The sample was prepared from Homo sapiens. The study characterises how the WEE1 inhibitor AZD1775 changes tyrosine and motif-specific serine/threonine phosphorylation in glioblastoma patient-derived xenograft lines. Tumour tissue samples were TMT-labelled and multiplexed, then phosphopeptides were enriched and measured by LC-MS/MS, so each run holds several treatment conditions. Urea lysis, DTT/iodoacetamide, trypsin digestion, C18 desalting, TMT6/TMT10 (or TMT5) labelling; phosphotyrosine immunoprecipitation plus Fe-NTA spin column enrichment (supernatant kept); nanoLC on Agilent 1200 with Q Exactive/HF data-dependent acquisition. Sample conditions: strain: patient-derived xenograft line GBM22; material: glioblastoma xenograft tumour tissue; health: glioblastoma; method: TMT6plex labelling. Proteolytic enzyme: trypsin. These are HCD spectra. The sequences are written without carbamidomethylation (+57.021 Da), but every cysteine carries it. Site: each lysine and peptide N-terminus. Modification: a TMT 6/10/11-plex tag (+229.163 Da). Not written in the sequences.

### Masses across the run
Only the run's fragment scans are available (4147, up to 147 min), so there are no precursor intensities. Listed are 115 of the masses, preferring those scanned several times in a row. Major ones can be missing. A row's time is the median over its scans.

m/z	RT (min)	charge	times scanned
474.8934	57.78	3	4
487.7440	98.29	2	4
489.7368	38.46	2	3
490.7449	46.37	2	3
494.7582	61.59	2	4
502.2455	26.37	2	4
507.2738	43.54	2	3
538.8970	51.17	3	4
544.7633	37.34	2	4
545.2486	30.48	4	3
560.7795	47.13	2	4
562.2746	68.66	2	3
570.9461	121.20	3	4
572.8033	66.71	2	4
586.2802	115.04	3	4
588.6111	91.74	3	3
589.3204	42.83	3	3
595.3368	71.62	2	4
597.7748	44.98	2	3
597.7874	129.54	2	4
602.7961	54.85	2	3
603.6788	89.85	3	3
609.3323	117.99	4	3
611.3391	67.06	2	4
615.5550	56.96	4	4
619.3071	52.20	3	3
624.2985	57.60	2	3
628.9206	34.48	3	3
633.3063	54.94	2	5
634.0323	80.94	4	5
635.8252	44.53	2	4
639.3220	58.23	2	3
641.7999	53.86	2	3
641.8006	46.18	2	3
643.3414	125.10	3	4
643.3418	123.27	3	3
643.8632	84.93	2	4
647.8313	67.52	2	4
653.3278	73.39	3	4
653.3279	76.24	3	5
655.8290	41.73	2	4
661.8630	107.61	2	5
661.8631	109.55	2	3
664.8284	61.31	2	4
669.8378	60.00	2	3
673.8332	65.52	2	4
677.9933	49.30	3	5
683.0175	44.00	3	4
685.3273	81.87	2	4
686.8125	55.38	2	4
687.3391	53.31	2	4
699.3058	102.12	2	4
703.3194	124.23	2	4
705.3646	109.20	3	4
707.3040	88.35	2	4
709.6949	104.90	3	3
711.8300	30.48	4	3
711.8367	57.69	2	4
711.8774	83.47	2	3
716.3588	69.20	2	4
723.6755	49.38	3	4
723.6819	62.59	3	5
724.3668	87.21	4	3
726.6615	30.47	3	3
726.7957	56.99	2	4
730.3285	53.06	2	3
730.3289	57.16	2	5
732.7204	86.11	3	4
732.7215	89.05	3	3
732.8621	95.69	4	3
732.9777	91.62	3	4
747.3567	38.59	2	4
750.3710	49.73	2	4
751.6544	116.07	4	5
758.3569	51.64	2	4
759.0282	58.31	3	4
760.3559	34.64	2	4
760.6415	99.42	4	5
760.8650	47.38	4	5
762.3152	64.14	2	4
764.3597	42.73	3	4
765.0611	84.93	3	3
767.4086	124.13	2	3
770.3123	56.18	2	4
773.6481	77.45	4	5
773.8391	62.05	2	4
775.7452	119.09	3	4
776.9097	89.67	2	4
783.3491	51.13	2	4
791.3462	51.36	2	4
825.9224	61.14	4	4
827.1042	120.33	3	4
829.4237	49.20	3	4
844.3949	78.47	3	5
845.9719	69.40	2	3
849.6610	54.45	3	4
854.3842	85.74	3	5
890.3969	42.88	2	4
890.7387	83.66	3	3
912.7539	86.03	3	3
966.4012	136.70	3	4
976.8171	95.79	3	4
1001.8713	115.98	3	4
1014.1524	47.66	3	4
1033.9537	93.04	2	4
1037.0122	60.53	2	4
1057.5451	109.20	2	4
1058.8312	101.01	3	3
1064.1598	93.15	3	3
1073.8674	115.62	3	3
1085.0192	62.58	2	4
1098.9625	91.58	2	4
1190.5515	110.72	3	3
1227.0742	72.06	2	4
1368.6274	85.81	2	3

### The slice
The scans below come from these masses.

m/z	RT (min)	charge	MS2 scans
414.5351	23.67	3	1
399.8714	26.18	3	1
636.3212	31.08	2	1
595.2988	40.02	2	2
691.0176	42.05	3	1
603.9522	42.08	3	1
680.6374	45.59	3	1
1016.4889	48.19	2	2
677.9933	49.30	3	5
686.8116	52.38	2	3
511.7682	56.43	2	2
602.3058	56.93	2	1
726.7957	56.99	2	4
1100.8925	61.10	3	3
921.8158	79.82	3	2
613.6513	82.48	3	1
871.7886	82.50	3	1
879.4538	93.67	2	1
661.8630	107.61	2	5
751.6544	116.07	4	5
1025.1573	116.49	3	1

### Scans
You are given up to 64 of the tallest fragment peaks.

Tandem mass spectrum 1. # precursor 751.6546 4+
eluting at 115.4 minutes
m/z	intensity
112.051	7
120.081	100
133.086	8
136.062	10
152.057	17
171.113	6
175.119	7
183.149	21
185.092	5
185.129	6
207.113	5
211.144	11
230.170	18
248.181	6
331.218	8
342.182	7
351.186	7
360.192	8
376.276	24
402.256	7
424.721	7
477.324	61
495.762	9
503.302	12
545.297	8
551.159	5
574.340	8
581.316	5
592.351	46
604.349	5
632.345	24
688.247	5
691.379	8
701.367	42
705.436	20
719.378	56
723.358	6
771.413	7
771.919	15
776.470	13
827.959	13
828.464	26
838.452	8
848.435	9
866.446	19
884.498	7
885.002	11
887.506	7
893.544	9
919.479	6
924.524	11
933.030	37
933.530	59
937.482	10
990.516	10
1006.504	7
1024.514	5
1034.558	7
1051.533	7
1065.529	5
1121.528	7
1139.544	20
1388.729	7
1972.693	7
Ions assigned:
m/z 376.276: y1+ +K
m/z 477.324: y2+ +T
m/z 592.351: y3+ +D
m/z 705.436: y4+ +L
m/z 776.470: y5+ +A
m/z 771.413: y11++
m/z 827.959: y12++ +L
m/z 884.498: y13++ +I
m/z 933.030: y14++ +P
m/z 331.218: b1+ +T
m/z 402.256: b2+ +A
m/z 503.302: b3+ +T
m/z 632.345: b4+ +E
m/z 719.378: b5+ +S
m/z 866.446: b6+ +F
m/z 937.482: b7+ +A
m/z 1024.514: b8+ +S
m/z 1139.544: b9+ +D
m/z 574.340: y3-H2O+
m/z 701.367: b5-H2O+
m/z 848.435: b6-H2O+
m/z 919.479: b7-H2O+
m/z 1006.504: b8-H2O+
m/z 1121.528: b9-H2O+
m/z 604.349: a4+
m/z 691.379: a5+
m/z 838.452: a6+
m/z 171.113: VA internal
m/z 183.149: PI-CO internal
m/z 185.129: AL internal
m/z 211.144: PI internal
m/z 723.358: PILY(+79.97)R internal
m/z 120.081: F immonium
m/z 230.170: whole tag
m/z 828.464: y12++ iso1
m/z 885.002: y13++ iso1
m/z 933.530: y14++ iso1
Sequence: TATESFASDPILY(+79.97)RPVAVALDTK
Probability correct: 99%

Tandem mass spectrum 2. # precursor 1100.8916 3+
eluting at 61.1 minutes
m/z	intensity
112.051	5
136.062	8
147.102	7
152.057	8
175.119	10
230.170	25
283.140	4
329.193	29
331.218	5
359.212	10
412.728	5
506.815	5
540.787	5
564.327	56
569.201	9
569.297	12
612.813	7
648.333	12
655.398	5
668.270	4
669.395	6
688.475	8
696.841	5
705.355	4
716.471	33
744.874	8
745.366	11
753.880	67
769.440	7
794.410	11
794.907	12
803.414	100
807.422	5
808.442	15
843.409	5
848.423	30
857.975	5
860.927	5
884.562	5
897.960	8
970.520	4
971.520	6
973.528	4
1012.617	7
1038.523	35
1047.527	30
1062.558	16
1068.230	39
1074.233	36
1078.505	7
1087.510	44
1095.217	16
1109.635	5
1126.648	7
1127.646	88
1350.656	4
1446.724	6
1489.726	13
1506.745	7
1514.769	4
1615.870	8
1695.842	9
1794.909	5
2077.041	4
Ions assigned:
m/z 175.119: y1+ +R
m/z 329.193: y3+ +PG
m/z 412.728: y8++
m/z 540.787: y11++ +GQA
m/z 569.297: y12++ +G
m/z 612.813: y13++ +S
m/z 648.333: y14++ +A
m/z 705.355: y15++ +N
m/z 1506.745: y16+ +P
m/z 753.880: y16++
m/z 803.414: y17++ +V
m/z 860.927: y18++ +D
m/z 1087.510: y21++ +PLY(+79.97)
m/z 359.212: b1+ +E
m/z 716.471: b2+ +K
m/z 884.562: b4+ +PA
m/z 1012.617: b5+ +Q
m/z 506.815: b5++
m/z 1127.646: b6+ +D
m/z 564.327: b6++
m/z 669.395: b8++ +PL
m/z 1695.842: b10+ +Y(+79.97)D
m/z 848.423: b10++
m/z 1794.909: b11+ +V
m/z 897.960: b11++
m/z 2077.041: b14+ +PNA
m/z 807.422: y8-NH3+
m/z 696.841: y15-NH3++
m/z 1489.726: y16-NH3+
m/z 744.874: y16-H2O++
m/z 745.366: y16-NH3++
m/z 794.410: y17-H2O++
m/z 794.907: y17-NH3++
m/z 1078.505: y21-H2O++
m/z 1109.635: b6-H2O+
m/z 331.218: a1+
m/z 688.475: a2+
m/z 1068.230: parent-H3PO4+++
m/z 1095.217: parent-NH3+++
m/z 283.140: PNA internal
m/z 569.201: DPLY(+79.97) internal
m/z 668.270: PLY(+79.97)DV internal
m/z 230.170: whole tag
Sequence: EKPAQDPLY(+79.97)DVPNASGGQAGGPQRPGR
Probability correct: 99%

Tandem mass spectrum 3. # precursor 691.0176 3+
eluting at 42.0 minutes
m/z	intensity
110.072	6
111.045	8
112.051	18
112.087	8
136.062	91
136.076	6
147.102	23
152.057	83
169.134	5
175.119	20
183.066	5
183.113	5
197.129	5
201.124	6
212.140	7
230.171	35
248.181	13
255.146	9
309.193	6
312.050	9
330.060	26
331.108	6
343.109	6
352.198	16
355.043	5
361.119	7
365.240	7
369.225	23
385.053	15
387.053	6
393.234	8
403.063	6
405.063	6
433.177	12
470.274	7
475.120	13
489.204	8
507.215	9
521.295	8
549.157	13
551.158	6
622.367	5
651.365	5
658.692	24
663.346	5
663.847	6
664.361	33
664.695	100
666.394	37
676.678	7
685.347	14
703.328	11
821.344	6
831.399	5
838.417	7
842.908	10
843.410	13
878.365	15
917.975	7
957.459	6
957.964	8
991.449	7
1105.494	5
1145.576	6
Ions assigned:
m/z 175.119: y1+ +R
m/z 369.225: y3+ +PP
m/z 470.274: y4+ +T
m/z 666.394: y6+ +PV
m/z 393.234: b1+ +Y
m/z 521.295: b2+ +Q
m/z 821.344: b4+ +Y(+79.97)G
m/z 878.365: b5+ +G
m/z 991.449: b6+ +L
m/z 1105.494: b7+ +N
m/z 703.328: b10++ +SGR
m/z 255.146: y2-NH3+
m/z 352.198: y3-NH3+
m/z 831.399: y15-NH3++
m/z 842.908: b13-H2O++
m/z 365.240: a1+
m/z 685.347: parent-NH3+++
m/z 112.087: R-NH3 immonium
m/z 136.076: Y immonium
m/z 230.171: whole tag
m/z 843.410: b13-H2O++ iso1
Sequence: YQY(+79.97)GGLNSGRPVTPPR
Probability correct: 99%

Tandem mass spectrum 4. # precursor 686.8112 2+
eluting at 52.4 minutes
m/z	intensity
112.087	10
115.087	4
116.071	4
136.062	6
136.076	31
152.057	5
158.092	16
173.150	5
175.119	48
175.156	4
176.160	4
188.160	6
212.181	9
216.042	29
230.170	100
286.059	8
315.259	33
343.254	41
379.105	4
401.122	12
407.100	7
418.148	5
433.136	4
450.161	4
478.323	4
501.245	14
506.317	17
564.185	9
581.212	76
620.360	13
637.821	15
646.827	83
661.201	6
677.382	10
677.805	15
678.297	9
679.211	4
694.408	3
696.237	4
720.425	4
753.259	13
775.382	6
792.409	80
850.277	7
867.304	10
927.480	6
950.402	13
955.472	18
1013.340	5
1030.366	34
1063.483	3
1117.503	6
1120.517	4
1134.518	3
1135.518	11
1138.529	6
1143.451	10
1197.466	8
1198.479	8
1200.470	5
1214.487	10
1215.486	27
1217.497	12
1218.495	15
Ions assigned:
m/z 175.119: y1+ +R
m/z 418.148: y2+ +Y(+79.97)
m/z 581.212: y3+ +Y
m/z 696.237: y4+ +D
m/z 753.259: y5+ +G
m/z 867.304: y6+ +N
m/z 1030.366: y7+ +Y
m/z 343.254: b1+ +I
m/z 506.317: b2+ +Y
m/z 620.360: b3+ +N
m/z 677.382: b4+ +G
m/z 792.409: b5+ +D
m/z 955.472: b6+ +Y
m/z 158.092: y1-NH3+
m/z 401.122: y2-NH3+
m/z 564.185: y3-NH3+
m/z 679.211: y4-NH3+
m/z 850.277: y6-NH3+
m/z 1013.340: y7-NH3+
m/z 775.382: b5-NH3+
m/z 315.259: a1+
m/z 478.323: a2+
m/z 927.480: a6+
m/z 637.821: parent-H3PO4++
m/z 677.805: parent-H2O++
m/z 678.297: parent-NH3++
m/z 379.105: YY(+79.97)-CO internal
m/z 407.100: YY(+79.97) internal
m/z 450.161: YNGD internal
m/z 112.087: R-NH3 immonium
m/z 136.076: Y immonium
m/z 216.042: Y(ph) immonium
m/z 230.170: whole tag
Sequence: IYNGDYY(+79.97)R
Probability correct: 99%

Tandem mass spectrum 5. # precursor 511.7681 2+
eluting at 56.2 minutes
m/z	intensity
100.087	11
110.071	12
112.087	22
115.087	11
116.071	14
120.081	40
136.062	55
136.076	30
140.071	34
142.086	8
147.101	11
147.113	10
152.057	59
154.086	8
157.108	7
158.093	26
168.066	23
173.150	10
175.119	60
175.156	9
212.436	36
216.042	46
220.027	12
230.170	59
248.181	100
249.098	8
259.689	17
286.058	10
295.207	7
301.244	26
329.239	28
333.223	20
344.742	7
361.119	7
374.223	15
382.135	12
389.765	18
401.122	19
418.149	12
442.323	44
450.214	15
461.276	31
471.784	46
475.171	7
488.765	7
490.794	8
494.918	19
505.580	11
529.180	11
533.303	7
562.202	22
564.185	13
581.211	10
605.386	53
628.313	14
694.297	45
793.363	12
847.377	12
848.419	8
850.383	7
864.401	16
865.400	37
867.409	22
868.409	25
Ions assigned: nothing assigned
Sequence: not identified

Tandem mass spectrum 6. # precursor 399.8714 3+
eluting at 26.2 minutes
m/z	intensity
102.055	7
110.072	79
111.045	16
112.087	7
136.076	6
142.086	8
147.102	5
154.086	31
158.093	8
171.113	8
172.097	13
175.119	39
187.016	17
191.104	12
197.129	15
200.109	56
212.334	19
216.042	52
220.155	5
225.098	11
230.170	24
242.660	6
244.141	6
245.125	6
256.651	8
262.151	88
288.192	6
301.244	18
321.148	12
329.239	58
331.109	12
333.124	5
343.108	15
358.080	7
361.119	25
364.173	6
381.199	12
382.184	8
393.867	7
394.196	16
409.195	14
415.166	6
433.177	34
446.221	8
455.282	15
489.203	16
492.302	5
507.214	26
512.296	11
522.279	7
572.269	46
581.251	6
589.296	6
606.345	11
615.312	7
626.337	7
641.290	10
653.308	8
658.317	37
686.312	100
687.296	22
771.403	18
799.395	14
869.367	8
Ions assigned:
m/z 175.119: y1+ +R
m/z 262.151: y2+ +S
m/z 200.109: y3++ +H
m/z 512.296: y4+ +I
m/z 256.651: y4++
m/z 626.337: y5+ +N
m/z 869.367: y6+ +Y(+79.97)
m/z 329.239: b1+ +V
m/z 572.269: b2+ +Y(+79.97)
m/z 686.312: b3+ +N
m/z 799.395: b4+ +I
m/z 158.093: y1-NH3+
m/z 244.141: y2-H2O+
m/z 245.125: y2-NH3+
m/z 381.199: y3-H2O+
m/z 382.184: y3-NH3+
m/z 191.104: y3-H2O++
m/z 301.244: a1+
m/z 658.317: a3+
m/z 771.403: a4+
m/z 393.867: parent-H2O+++
m/z 394.196: parent-NH3+++
m/z 225.098: HS internal
m/z 358.080: Y(+79.97)N internal
m/z 110.072: H immonium
m/z 112.087: R-NH3 immonium
m/z 136.076: Y immonium
m/z 216.042: Y(ph) immonium
m/z 230.170: whole tag
Sequence: VY(+79.97)NIHSR
Probability correct: 99%

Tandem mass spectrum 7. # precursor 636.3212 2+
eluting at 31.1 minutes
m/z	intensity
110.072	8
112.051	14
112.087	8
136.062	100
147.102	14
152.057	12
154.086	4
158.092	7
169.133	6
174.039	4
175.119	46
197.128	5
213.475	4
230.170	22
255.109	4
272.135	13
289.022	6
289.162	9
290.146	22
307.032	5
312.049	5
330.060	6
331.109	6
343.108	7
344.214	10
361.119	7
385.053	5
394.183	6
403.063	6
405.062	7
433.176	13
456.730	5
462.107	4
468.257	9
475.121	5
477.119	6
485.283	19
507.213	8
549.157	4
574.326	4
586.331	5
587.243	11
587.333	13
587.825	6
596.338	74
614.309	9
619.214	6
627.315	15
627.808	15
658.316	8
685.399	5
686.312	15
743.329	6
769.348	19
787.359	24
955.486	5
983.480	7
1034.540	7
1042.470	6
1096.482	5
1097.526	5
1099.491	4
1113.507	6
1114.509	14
Ions assigned:
m/z 175.119: y1+ +R
m/z 289.162: y2+ +N
m/z 485.283: y4+ +PV
m/z 586.331: y5+ +T
m/z 685.399: y6+ +V
m/z 344.214: b1+ +N
m/z 587.243: b2+ +Y(+79.97)
m/z 686.312: b3+ +V
m/z 787.359: b4+ +T
m/z 983.480: b6+ +PV
m/z 1097.526: b7+ +N
m/z 158.092: y1-NH3+
m/z 272.135: y2-NH3+
m/z 468.257: y4-NH3+
m/z 769.348: b4-H2O+
m/z 658.316: a3+
m/z 955.486: a6+
m/z 587.333: parent-H3PO4++
m/z 627.315: parent-H2O++
m/z 627.808: parent-NH3++
m/z 112.087: R-NH3 immonium
m/z 230.170: whole tag
Sequence: NY(+79.97)VTPVNR
Probability correct: 99%

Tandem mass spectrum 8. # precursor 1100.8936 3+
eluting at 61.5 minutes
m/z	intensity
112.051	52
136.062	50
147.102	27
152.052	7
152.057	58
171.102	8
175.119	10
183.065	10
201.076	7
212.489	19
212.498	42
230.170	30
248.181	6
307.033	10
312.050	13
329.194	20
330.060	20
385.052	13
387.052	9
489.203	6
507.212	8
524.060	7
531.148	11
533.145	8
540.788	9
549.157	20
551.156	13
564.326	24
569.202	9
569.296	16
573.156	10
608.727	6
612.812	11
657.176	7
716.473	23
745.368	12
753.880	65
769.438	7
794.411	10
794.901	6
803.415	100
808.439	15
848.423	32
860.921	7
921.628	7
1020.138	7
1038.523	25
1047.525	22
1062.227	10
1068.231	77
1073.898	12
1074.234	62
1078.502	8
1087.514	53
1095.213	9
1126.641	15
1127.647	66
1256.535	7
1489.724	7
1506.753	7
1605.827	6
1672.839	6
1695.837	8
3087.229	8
The same precursor as scan 2 and at about the same time. Recurring here: that scan's y11++, y12++, y13++, y16+, y16++, y17++, y18++ and y21++.
Ions assigned:
m/z 175.119: y1+ +R
m/z 329.194: y3+ +PG
m/z 540.788: y11++
m/z 569.296: y12++ +G
m/z 612.812: y13++ +S
m/z 1506.753: y16+ +PNA
m/z 753.880: y16++
m/z 1605.827: y17+ +V
m/z 803.415: y17++
m/z 860.921: y18++ +D
m/z 1087.514: y21++ +PLY(+79.97)
m/z 716.473: b2+ +EK
m/z 1127.647: b6+
m/z 564.326: b6++
m/z 1695.837: b10+
m/z 848.423: b10++
m/z 1489.724: y16-NH3+
m/z 745.368: y16-NH3++
m/z 794.411: y17-H2O++
m/z 794.901: y17-NH3++
m/z 1078.502: y21-H2O++
m/z 1068.231: parent-H3PO4+++
m/z 1095.213: parent-NH3+++
m/z 569.202: DPLY(+79.97) internal
m/z 230.170: whole tag
Sequence: EKPAQDPLY(+79.97)DVPNASGGQAGGPQRPGR
Probability correct: 90%

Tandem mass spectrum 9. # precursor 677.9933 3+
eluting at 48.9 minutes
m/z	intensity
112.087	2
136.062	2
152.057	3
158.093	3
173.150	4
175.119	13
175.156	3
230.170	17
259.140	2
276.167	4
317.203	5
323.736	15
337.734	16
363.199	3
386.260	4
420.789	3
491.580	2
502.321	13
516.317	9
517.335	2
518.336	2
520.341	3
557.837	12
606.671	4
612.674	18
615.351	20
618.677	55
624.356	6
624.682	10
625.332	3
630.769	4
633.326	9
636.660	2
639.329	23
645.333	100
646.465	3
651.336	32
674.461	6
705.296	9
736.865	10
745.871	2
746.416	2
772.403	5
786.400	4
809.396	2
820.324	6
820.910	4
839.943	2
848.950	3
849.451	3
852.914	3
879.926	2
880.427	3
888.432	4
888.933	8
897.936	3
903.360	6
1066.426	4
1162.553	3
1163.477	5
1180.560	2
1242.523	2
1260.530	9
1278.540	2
Ions assigned:
m/z 175.119: y1+ +R
m/z 276.167: y2+ +T
m/z 363.199: y3+ +S
m/z 705.296: y5+ +Y(+79.97)V
m/z 820.324: y6+ +D
m/z 317.203: b1+ +S
m/z 674.461: b2+ +K
m/z 337.734: b2++
m/z 386.260: b3++ +P
m/z 516.317: b5++ +PY
m/z 158.093: y1-NH3+
m/z 259.140: y2-NH3+
m/z 903.360: y7-H3PO4+
m/z 1066.426: y8-H3PO4+
m/z 1163.477: y9-H3PO4+
m/z 1260.530: y10-H3PO4+
m/z 630.769: y10-H3PO4++
m/z 809.396: y11-H3PO4++
m/z 557.837: b6-H3PO4++
m/z 615.351: b7-H3PO4++
m/z 736.865: b8-H3PO4++
m/z 786.400: b9-H3PO4++
m/z 646.465: a2+
m/z 645.333: parent-H3PO4+++
m/z 112.087: R-NH3 immonium
m/z 230.170: whole tag
Sequence: SKPPYT(+79.97)DY(+79.97)VSTR
Probability correct: 99%

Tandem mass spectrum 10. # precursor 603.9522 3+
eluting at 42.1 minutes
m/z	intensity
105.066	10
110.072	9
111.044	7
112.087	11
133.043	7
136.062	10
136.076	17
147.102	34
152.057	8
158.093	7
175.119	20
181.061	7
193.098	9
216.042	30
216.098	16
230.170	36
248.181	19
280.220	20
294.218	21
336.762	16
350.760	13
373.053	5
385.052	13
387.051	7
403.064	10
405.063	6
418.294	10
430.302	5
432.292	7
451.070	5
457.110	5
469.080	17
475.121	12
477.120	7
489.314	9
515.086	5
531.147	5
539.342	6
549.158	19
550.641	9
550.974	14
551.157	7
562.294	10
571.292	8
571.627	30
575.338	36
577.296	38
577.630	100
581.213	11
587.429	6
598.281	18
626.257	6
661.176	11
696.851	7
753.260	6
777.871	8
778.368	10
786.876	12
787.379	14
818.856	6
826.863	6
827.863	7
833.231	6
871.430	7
Ions assigned:
m/z 175.119: y1+ +R
m/z 661.176: y3+ +Y(+79.97)Y(+79.97)
m/z 833.231: y5+ +GD
m/z 587.429: b1+ +K
m/z 294.218: b1++
m/z 350.760: b2++ +I
m/z 432.292: b3++ +Y
m/z 489.314: b4++ +N
m/z 575.338: b6++ +GD
m/z 696.851: b7++ +Y(+79.97)
m/z 158.093: y1-NH3+
m/z 571.292: parent-H3PO4+++
m/z 598.281: parent-NH3+++
m/z 112.087: R-NH3 immonium
m/z 136.076: Y immonium
m/z 216.042: Y(ph) immonium
m/z 230.170: whole tag
Sequence: KIYNGDY(+79.97)Y(+79.97)R
Probability correct: 98%

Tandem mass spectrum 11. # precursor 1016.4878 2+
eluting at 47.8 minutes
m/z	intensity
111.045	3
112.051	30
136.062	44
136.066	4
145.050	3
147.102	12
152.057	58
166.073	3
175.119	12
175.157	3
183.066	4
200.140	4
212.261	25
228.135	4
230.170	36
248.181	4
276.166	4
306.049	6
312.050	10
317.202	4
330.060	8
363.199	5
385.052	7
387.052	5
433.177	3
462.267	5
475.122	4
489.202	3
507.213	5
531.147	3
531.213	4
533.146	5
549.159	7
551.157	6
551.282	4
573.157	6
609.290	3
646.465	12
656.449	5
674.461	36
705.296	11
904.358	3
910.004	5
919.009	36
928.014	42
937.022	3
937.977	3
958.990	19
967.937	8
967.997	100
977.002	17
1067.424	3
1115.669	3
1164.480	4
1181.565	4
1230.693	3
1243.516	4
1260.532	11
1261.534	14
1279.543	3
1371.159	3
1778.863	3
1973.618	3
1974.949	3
The same neutral mass as scan 9, at another charge. Shared peaks include that scan's b1+, b2+, y1+, y2+, y3+ and y5+.
Ions assigned:
m/z 175.119: y1+ +R
m/z 276.166: y2+ +T
m/z 363.199: y3+ +S
m/z 462.267: y4+ +V
m/z 705.296: y5+ +Y(+79.97)
m/z 317.202: b1+ +S
m/z 674.461: b2+ +K
m/z 1260.532: y10-H3PO4+
m/z 656.449: b2-H2O+
m/z 646.465: a2+
m/z 230.170: whole tag
m/z 1261.534: y10-H3PO4+ iso1
Sequence: SKPPYT(+79.97)DY(+79.97)VSTR
Probability correct: 60%
Other contenders: SKPPY(+79.97)TDY(+79.97)VSTR 25%
Positional isomers that this scan does not fully resolve.

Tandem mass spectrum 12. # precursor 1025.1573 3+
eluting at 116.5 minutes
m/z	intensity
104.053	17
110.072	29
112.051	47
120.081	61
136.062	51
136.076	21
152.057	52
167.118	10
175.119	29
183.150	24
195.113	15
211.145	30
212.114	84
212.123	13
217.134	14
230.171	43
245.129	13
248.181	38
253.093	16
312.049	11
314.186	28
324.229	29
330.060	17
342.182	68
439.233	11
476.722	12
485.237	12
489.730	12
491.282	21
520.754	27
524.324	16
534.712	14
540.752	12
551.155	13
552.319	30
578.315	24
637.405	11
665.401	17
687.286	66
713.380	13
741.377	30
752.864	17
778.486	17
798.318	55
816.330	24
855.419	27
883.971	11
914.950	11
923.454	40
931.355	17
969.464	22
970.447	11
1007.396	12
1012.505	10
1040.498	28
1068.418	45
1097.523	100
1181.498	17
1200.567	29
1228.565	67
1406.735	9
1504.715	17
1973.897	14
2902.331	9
Ions assigned:
m/z 175.119: y1+ +R
m/z 687.286: y5+
m/z 816.330: y6+ +E
m/z 931.355: y7+ +D
m/z 1068.418: y8+ +H
m/z 534.712: y8++
m/z 1181.498: y9+ +I
m/z 1504.715: y12+ +PII
m/z 752.864: y12++
m/z 923.454: y15++ +PPF
m/z 491.282: b2+ +FN
m/z 578.315: b3+ +S
m/z 741.377: b4+ +Y
m/z 855.419: b5+ +N
m/z 969.464: b6+ +N
m/z 1040.498: b7+ +A
m/z 1097.523: b8+ +G
m/z 1228.565: b9+ +M
m/z 798.318: y6-H2O+
m/z 713.380: a4+
m/z 1012.505: a7+
m/z 1200.567: a9+
m/z 167.118: PP-CO internal
m/z 183.150: PI-CO internal
m/z 195.113: PP internal
m/z 211.145: PI internal
m/z 217.134: PF-CO internal
m/z 245.129: PF internal
m/z 253.093: HD internal
m/z 324.229: PII internal
m/z 342.182: PPF internal
m/z 439.233: PPFP internal
m/z 552.319: PPFPI internal
m/z 665.401: PPFPII internal
m/z 104.053: M immonium
m/z 110.072: H immonium
m/z 120.081: F immonium
m/z 136.076: Y immonium
m/z 230.171: whole tag
Sequence: FNSYNNAGMPPFPIIIHDEPTY(+79.97)AR
Probability correct: 99%

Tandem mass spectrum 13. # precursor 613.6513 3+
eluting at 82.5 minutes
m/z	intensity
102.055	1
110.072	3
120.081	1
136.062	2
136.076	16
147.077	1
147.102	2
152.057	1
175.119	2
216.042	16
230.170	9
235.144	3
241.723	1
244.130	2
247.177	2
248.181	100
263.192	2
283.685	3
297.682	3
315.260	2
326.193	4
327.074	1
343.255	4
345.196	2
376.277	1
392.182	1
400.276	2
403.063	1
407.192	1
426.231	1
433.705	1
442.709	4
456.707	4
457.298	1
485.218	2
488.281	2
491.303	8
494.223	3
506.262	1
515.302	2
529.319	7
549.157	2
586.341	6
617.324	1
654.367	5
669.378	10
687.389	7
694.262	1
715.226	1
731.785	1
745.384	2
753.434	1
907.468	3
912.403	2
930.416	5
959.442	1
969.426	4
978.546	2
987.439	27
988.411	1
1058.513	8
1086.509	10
Ions assigned: nothing assigned
Sequence: unassigned

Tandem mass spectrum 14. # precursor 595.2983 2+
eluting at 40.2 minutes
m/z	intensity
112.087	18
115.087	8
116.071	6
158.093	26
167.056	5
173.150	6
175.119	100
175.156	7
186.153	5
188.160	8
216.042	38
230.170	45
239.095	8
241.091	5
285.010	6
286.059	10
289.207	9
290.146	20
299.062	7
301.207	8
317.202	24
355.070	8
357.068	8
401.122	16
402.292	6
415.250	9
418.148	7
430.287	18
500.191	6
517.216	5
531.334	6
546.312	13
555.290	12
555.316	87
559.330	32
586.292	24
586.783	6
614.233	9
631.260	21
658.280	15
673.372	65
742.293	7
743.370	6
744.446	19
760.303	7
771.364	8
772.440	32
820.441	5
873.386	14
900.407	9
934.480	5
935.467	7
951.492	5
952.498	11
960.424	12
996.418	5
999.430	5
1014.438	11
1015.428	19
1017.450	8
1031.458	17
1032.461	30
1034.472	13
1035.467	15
Ions assigned:
m/z 175.119: y1+ +R
m/z 418.148: y2+ +Y(+79.97)
m/z 517.216: y3+ +V
m/z 631.260: y4+ +N
m/z 760.303: y5+ +E
m/z 873.386: y6+ +L
m/z 317.202: b1+ +S
m/z 430.287: b2+ +L
m/z 559.330: b3+ +E
m/z 673.372: b4+ +N
m/z 772.440: b5+ +V
m/z 158.093: y1-NH3+
m/z 401.122: y2-NH3+
m/z 500.191: y3-NH3+
m/z 614.233: y4-NH3+
m/z 742.293: y5-H2O+
m/z 289.207: a1+
m/z 402.292: a2+
m/z 531.334: a3+
m/z 744.446: a5+
m/z 546.312: parent-H3PO4++
m/z 586.292: parent-H2O++
m/z 586.783: parent-NH3++
m/z 112.087: R-NH3 immonium
m/z 216.042: Y(ph) immonium
m/z 230.170: whole tag
Sequence: SLENVY(+79.97)R
Probability correct: 99%

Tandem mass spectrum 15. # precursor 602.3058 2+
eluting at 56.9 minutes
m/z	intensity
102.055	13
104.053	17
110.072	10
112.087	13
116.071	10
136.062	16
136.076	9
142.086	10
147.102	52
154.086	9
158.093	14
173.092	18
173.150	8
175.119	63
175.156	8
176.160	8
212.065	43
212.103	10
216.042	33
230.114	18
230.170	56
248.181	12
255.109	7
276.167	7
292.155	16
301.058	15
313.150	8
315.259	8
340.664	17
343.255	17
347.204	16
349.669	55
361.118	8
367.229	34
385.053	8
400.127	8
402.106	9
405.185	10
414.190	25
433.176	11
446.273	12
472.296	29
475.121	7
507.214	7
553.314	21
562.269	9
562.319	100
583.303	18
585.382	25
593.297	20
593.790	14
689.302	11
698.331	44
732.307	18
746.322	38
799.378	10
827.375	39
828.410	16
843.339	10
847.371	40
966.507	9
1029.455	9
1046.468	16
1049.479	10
Ions assigned:
m/z 175.119: y1+ +R
m/z 732.307: y5+
m/z 343.255: b1+ +L
m/z 472.296: b2+ +E
m/z 585.382: b3+ +L
m/z 828.410: b4+ +Y(+79.97)
m/z 158.093: y1-NH3+
m/z 843.339: y6-H2O+
m/z 315.259: a1+
m/z 553.314: parent-H3PO4++
m/z 593.297: parent-H2O++
m/z 593.790: parent-NH3++
m/z 102.055: E immonium
m/z 112.087: R-NH3 immonium
m/z 136.076: Y immonium
m/z 216.042: Y(ph) immonium
m/z 230.170: whole tag
Sequence: LELY(+79.97)SNR
Probability correct: 98%

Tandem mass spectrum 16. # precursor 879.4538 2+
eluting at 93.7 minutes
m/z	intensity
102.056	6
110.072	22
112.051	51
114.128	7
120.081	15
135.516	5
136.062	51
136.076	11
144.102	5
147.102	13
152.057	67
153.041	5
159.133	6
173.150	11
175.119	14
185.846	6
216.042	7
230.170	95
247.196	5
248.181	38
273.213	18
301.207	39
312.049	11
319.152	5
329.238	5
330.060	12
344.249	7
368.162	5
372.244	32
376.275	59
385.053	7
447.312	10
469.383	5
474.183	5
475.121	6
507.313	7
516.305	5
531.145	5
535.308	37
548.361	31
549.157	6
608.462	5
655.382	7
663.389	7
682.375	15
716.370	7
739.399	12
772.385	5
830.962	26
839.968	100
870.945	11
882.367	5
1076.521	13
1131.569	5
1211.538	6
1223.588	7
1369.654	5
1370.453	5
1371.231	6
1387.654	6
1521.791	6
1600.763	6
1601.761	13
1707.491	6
Ions assigned:
m/z 376.275: y1+ +K
m/z 447.312: y2+ +A
m/z 548.361: y3+ +T
m/z 663.389: y4+ +D
m/z 1076.521: y7+ +GIY(+79.97)
m/z 1223.588: y8+ +F
m/z 301.207: b1+ +A
m/z 372.244: b2+ +A
m/z 535.308: b3+ +Y
m/z 682.375: b4+ +F
m/z 739.399: b5+ +G
m/z 273.213: a1+
m/z 344.249: a2+
m/z 507.313: a3+
m/z 368.162: YFG internal
m/z 531.145: Y(+79.97)DTA internal
m/z 120.081: F immonium
m/z 136.076: Y immonium
m/z 216.042: Y(ph) immonium
m/z 230.170: whole tag
Sequence: AAYFGIY(+79.97)DTAK
Probability correct: 99%

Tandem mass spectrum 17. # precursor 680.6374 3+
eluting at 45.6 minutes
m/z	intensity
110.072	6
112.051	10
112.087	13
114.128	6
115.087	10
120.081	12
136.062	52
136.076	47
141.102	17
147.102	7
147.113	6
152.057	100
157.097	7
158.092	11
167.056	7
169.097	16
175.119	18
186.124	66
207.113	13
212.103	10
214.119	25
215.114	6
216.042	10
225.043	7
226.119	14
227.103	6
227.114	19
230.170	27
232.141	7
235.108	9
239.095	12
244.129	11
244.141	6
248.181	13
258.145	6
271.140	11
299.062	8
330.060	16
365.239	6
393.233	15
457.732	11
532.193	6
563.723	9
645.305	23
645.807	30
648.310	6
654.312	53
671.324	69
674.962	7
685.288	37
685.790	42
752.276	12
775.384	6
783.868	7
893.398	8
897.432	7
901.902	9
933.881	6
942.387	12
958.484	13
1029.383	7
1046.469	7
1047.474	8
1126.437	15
Ions assigned:
m/z 175.119: y1+ +R
m/z 232.141: y2+ +G
m/z 532.193: y4+ +GY(+79.97)
m/z 752.276: y6+ +GY
m/z 1029.383: y9+ +GGY
m/z 1126.437: y10+ +P
m/z 563.723: y10++
m/z 685.288: y12++ +SR
m/z 393.233: b1+ +Y
m/z 671.324: b3+ +YD
m/z 457.732: b5++ +SR
m/z 158.092: y1-NH3+
m/z 215.114: y2-NH3+
m/z 897.432: b5-NH3+
m/z 365.239: a1+
m/z 674.962: parent-NH3+++
m/z 212.103: PGG internal
m/z 112.087: R-NH3 immonium
m/z 136.076: Y immonium
m/z 216.042: Y(ph) immonium
m/z 230.170: whole tag
m/z 685.790: y12++ iso1
Sequence: YYDSRPGGYGYGY(+79.97)GR
Probability correct: 75%
Other contenders: YYDSRPGGYGY(+79.97)GYGR 20%
Positional isomers that this scan does not fully resolve.

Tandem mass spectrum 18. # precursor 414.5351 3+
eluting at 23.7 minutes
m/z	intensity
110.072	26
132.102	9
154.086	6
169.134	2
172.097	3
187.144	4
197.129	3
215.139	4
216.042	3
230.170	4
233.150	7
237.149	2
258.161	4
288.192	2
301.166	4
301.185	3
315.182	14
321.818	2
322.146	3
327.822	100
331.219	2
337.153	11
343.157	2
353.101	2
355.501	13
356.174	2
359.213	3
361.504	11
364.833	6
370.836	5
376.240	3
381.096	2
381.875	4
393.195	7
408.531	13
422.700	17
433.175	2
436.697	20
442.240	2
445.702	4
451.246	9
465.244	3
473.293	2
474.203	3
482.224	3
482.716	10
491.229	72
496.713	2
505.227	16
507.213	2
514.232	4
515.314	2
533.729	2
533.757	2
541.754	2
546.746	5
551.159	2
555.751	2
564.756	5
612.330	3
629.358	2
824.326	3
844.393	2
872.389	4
Ions assigned:
m/z 132.102: y1+ +L
m/z 233.150: y2+ +T
m/z 359.213: b1+ +E
m/z 515.314: b2+ +R
m/z 258.161: b2++
m/z 629.358: b3+ +N
m/z 315.182: b3++
m/z 872.389: b4+ +Y(+79.97)
m/z 436.697: b4++
m/z 505.227: b5++ +H
m/z 555.751: b6++ +T
m/z 215.139: y2-H2O+
m/z 612.330: b3-NH3+
m/z 496.713: b5-NH3++
m/z 546.746: b6-H2O++
m/z 331.219: a1+
m/z 844.393: a4+
m/z 381.875: parent-H3PO4+++
m/z 408.531: parent-H2O+++
m/z 110.072: H immonium
m/z 216.042: Y(ph) immonium
m/z 230.170: whole tag
Sequence: ERNY(+79.97)HTL
Probability correct: 99%

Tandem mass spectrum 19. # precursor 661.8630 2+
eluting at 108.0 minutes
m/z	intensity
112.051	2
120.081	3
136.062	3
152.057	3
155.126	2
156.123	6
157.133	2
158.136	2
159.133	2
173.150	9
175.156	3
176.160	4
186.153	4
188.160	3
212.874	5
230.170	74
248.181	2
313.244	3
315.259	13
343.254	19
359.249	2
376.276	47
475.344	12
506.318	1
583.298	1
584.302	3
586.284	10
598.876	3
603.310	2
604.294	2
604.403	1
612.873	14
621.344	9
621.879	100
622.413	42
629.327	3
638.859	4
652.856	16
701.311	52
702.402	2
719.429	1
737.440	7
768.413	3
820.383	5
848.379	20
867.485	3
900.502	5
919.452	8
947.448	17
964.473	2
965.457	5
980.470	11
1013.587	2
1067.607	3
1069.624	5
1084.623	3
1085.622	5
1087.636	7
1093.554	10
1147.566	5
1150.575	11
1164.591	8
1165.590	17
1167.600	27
Ions assigned:
m/z 376.276: y1+ +K
m/z 475.344: y2+ +V
m/z 719.429: y4+ +PM(+15.99)
m/z 604.294: b4+
m/z 848.379: b6+ +PM(+15.99)
m/z 947.448: b7+ +V
m/z 359.249: y1-NH3+
m/z 702.402: y4-NH3+
m/z 586.284: b4-H2O+
m/z 820.383: a6+
m/z 919.452: a7+
m/z 652.856: parent-H2O++
m/z 230.170: whole tag
Sequence: DGMAPM(+15.99)VK
Probability correct: 85%

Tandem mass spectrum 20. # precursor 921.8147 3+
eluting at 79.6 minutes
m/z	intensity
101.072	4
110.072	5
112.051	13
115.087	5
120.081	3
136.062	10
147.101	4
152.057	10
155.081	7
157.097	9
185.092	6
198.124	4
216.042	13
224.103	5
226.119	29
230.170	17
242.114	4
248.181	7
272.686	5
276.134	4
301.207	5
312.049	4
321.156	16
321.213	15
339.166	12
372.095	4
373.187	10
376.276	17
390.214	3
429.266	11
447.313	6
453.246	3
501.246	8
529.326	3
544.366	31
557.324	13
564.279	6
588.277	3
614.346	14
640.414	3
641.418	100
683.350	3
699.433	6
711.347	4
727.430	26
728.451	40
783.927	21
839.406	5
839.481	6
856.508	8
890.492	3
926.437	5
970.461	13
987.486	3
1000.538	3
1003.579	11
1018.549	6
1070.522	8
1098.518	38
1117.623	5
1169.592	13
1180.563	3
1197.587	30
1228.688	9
Ions assigned:
m/z 376.276: y1+ +K
m/z 447.313: y2+ +A
m/z 544.366: y3+ +P
m/z 272.686: y3++
m/z 641.418: y4+ +P
m/z 321.213: y4++
m/z 728.451: y5+ +S
m/z 856.508: y6+ +Q
m/z 1003.579: y7+ +F
m/z 1228.688: y9+ +PQ
m/z 783.927: y13++
m/z 301.207: b1+ +A
m/z 429.266: b2+ +Q
m/z 557.324: b3+ +Q
m/z 614.346: b4+ +G
m/z 727.430: b5+ +L
m/z 970.461: b6+ +Y(+79.97)
m/z 1098.518: b7+ +Q
m/z 1197.587: b8+ +V
m/z 839.481: y6-NH3+
m/z 1180.563: b8-NH3+
m/z 529.326: a3+
m/z 699.433: a5+
m/z 1070.522: a7+
m/z 1169.592: a8+
m/z 155.081: PG internal
m/z 157.097: PS-CO internal
m/z 185.092: PS internal
m/z 198.124: PQ-CO internal
m/z 224.103: GPS-H2O internal
m/z 226.119: PQ internal
m/z 242.114: GPS internal
m/z 276.134: QF internal
m/z 339.166: PGPS internal
m/z 372.095: Y(+79.97)Q internal
m/z 373.187: PQF internal
m/z 501.246: PQFQ internal
m/z 564.279: PGPSPQ internal
m/z 588.277: PQFQS internal
m/z 101.072: Q immonium
m/z 120.081: F immonium
m/z 216.042: Y(ph) immonium
m/z 230.170: whole tag
Sequence: AQQGLY(+79.97)QVPGPSPQFQSPPAK
Probability correct: 99%

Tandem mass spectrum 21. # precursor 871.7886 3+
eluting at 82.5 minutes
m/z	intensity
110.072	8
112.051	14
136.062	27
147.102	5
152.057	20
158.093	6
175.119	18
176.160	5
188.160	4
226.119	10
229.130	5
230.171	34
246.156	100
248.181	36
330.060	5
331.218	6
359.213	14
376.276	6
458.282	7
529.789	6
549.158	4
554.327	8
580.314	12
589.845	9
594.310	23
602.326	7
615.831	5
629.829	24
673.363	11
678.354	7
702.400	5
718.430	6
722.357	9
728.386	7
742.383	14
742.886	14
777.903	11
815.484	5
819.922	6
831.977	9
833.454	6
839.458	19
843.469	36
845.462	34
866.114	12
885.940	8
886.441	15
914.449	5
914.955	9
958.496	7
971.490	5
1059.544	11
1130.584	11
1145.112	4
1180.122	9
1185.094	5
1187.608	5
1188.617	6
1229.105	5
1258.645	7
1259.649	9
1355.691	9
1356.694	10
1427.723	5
Ions assigned:
m/z 175.119: y1+ +R
m/z 246.156: y2+ +A
m/z 602.326: y6+
m/z 673.363: y7+ +A
m/z 843.469: y9+ +GL
m/z 958.496: y10+ +D
m/z 1059.544: y11+ +T
m/z 1130.584: y12+ +A
m/z 359.213: b1+ +E
m/z 458.282: b2+ +V
m/z 529.789: b4++ +KY(+79.97)
m/z 1187.608: b5+ +E
m/z 594.310: b5++
m/z 1258.645: b6+ +A
m/z 629.829: b6++
m/z 1355.691: b7+ +P
m/z 678.354: b7++
m/z 742.383: b8++ +Q
m/z 777.903: b9++ +A
m/z 885.940: b11++ +TD
m/z 914.449: b12++ +G
m/z 158.093: y1-NH3+
m/z 229.130: y2-NH3+
m/z 331.218: a1+
m/z 866.114: parent-NH3+++
m/z 226.119: PQ internal
m/z 230.171: whole tag
m/z 742.886: b8++ iso1
m/z 886.441: b11++ iso1
m/z 914.955: b12++ iso1
m/z 1188.617: b5+ iso1
m/z 1259.649: b6+ iso1
m/z 1356.694: b7+ iso1
Sequence: EVKY(+79.97)EAPQATDGLAGALDAR
Probability correct: 99%

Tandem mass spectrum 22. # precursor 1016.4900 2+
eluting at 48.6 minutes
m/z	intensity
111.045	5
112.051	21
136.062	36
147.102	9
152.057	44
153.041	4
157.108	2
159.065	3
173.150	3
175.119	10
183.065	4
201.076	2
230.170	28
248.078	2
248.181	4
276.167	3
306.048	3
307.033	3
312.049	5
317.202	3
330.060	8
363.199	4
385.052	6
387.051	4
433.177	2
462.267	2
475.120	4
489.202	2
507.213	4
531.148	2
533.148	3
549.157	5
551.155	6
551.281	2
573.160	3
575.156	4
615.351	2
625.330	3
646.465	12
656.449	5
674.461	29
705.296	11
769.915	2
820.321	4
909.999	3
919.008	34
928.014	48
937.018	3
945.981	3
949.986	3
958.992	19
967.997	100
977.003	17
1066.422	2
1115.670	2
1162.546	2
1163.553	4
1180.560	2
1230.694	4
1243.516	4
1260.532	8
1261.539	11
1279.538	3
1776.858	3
Same neutral mass as scan 9, at another charge and at about the same time. Shared peaks include that scan's b1+, b2+, y1+, y2+, y3+, y5+ and y6+.
Ions assigned:
m/z 175.119: y1+ +R
m/z 276.167: y2+ +T
m/z 363.199: y3+ +S
m/z 462.267: y4+ +V
m/z 705.296: y5+ +Y(+79.97)
m/z 820.321: y6+ +D
m/z 317.202: b1+ +S
m/z 674.461: b2+ +K
m/z 157.108: y1-H2O+
m/z 1066.422: y8-H3PO4+
m/z 1260.532: y10-H3PO4+
m/z 656.449: b2-H2O+
m/z 615.351: b7-H3PO4++
m/z 646.465: a2+
m/z 230.170: whole tag
m/z 1261.539: y10-H3PO4+ iso1
Sequence: SKPPYT(+79.97)DY(+79.97)VSTR
Probability correct: 98%

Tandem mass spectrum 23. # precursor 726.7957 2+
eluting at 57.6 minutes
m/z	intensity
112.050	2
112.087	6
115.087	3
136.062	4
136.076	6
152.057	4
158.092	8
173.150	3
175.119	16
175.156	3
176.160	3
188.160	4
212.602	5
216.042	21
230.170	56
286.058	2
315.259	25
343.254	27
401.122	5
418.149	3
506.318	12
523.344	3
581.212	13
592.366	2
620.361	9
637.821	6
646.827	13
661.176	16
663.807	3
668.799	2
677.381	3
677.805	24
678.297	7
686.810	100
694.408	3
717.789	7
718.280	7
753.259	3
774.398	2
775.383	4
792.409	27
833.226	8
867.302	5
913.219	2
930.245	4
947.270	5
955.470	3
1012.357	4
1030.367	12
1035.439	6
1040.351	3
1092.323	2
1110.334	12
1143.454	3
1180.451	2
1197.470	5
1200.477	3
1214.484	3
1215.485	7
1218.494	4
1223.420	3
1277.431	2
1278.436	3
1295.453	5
Relative to scan 4, this peptide measures about 79.97 Da heavier. The peaks in common include scan 4's b1+, b2+, b3+, b4+, b5+, y1+ and y2+. Shifted by that mass: scan 4's b6+ to 1035.439, y3+ to 661.176, y5+ to 833.226, y6+ to 947.270, y7+ to 1110.334.
Ions assigned:
m/z 175.119: y1+ +R
m/z 418.149: y2+ +Y(+79.97)
m/z 661.176: y3+ +Y(+79.97)
m/z 833.226: y5+ +GD
m/z 947.270: y6+ +N
m/z 1110.334: y7+ +Y
m/z 343.254: b1+ +I
m/z 506.318: b2+ +Y
m/z 620.361: b3+ +N
m/z 677.381: b4+ +G
m/z 792.409: b5+ +D
m/z 1035.439: b6+ +Y(+79.97)
m/z 158.092: y1-NH3+
m/z 401.122: y2-NH3+
m/z 930.245: y6-NH3+
m/z 1092.323: y7-H2O+
m/z 774.398: b5-H2O+
m/z 775.383: b5-NH3+
m/z 315.259: a1+
m/z 592.366: a3+
m/z 677.805: parent-H3PO4++
m/z 717.789: parent-H2O++
m/z 718.280: parent-NH3++
m/z 112.087: R-NH3 immonium
m/z 136.076: Y immonium
m/z 216.042: Y(ph) immonium
m/z 230.170: whole tag
Sequence: IYNGDY(+79.97)Y(+79.97)R
Probability correct: 99%

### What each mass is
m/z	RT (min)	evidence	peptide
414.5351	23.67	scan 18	ERNY(+79.97)HTL
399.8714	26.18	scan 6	VY(+79.97)NIHSR
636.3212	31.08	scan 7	NY(+79.97)VTPVNR
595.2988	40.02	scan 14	SLENVY(+79.97)R
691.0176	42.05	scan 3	YQY(+79.97)GGLNSGRPVTPPR
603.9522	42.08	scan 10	KIYNGDY(+79.97)Y(+79.97)R
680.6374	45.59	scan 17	YYDSRPGGYGYGY(+79.97)GR (site uncertain)
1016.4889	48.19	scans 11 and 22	SKPPYT(+79.97)DY(+79.97)VSTR
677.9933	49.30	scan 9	SKPPYT(+79.97)DY(+79.97)VSTR
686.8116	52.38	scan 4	IYNGDYY(+79.97)R
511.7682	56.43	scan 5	no label
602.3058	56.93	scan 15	LELY(+79.97)SNR
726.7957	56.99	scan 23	IYNGDY(+79.97)Y(+79.97)R
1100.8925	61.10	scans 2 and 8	EKPAQDPLY(+79.97)DVPNASGGQAGGPQRPGR
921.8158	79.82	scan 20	AQQGLY(+79.97)QVPGPSPQFQSPPAK
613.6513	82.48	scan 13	no label
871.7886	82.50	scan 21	EVKY(+79.97)EAPQATDGLAGALDAR
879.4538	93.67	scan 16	AAYFGIY(+79.97)DTAK
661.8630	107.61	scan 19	DGMAPM(+15.99)VK
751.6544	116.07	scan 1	TATESFASDPILY(+79.97)RPVAVALDTK
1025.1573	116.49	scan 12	FNSYNNAGMPPFPIIIHDEPTY(+79.97)AR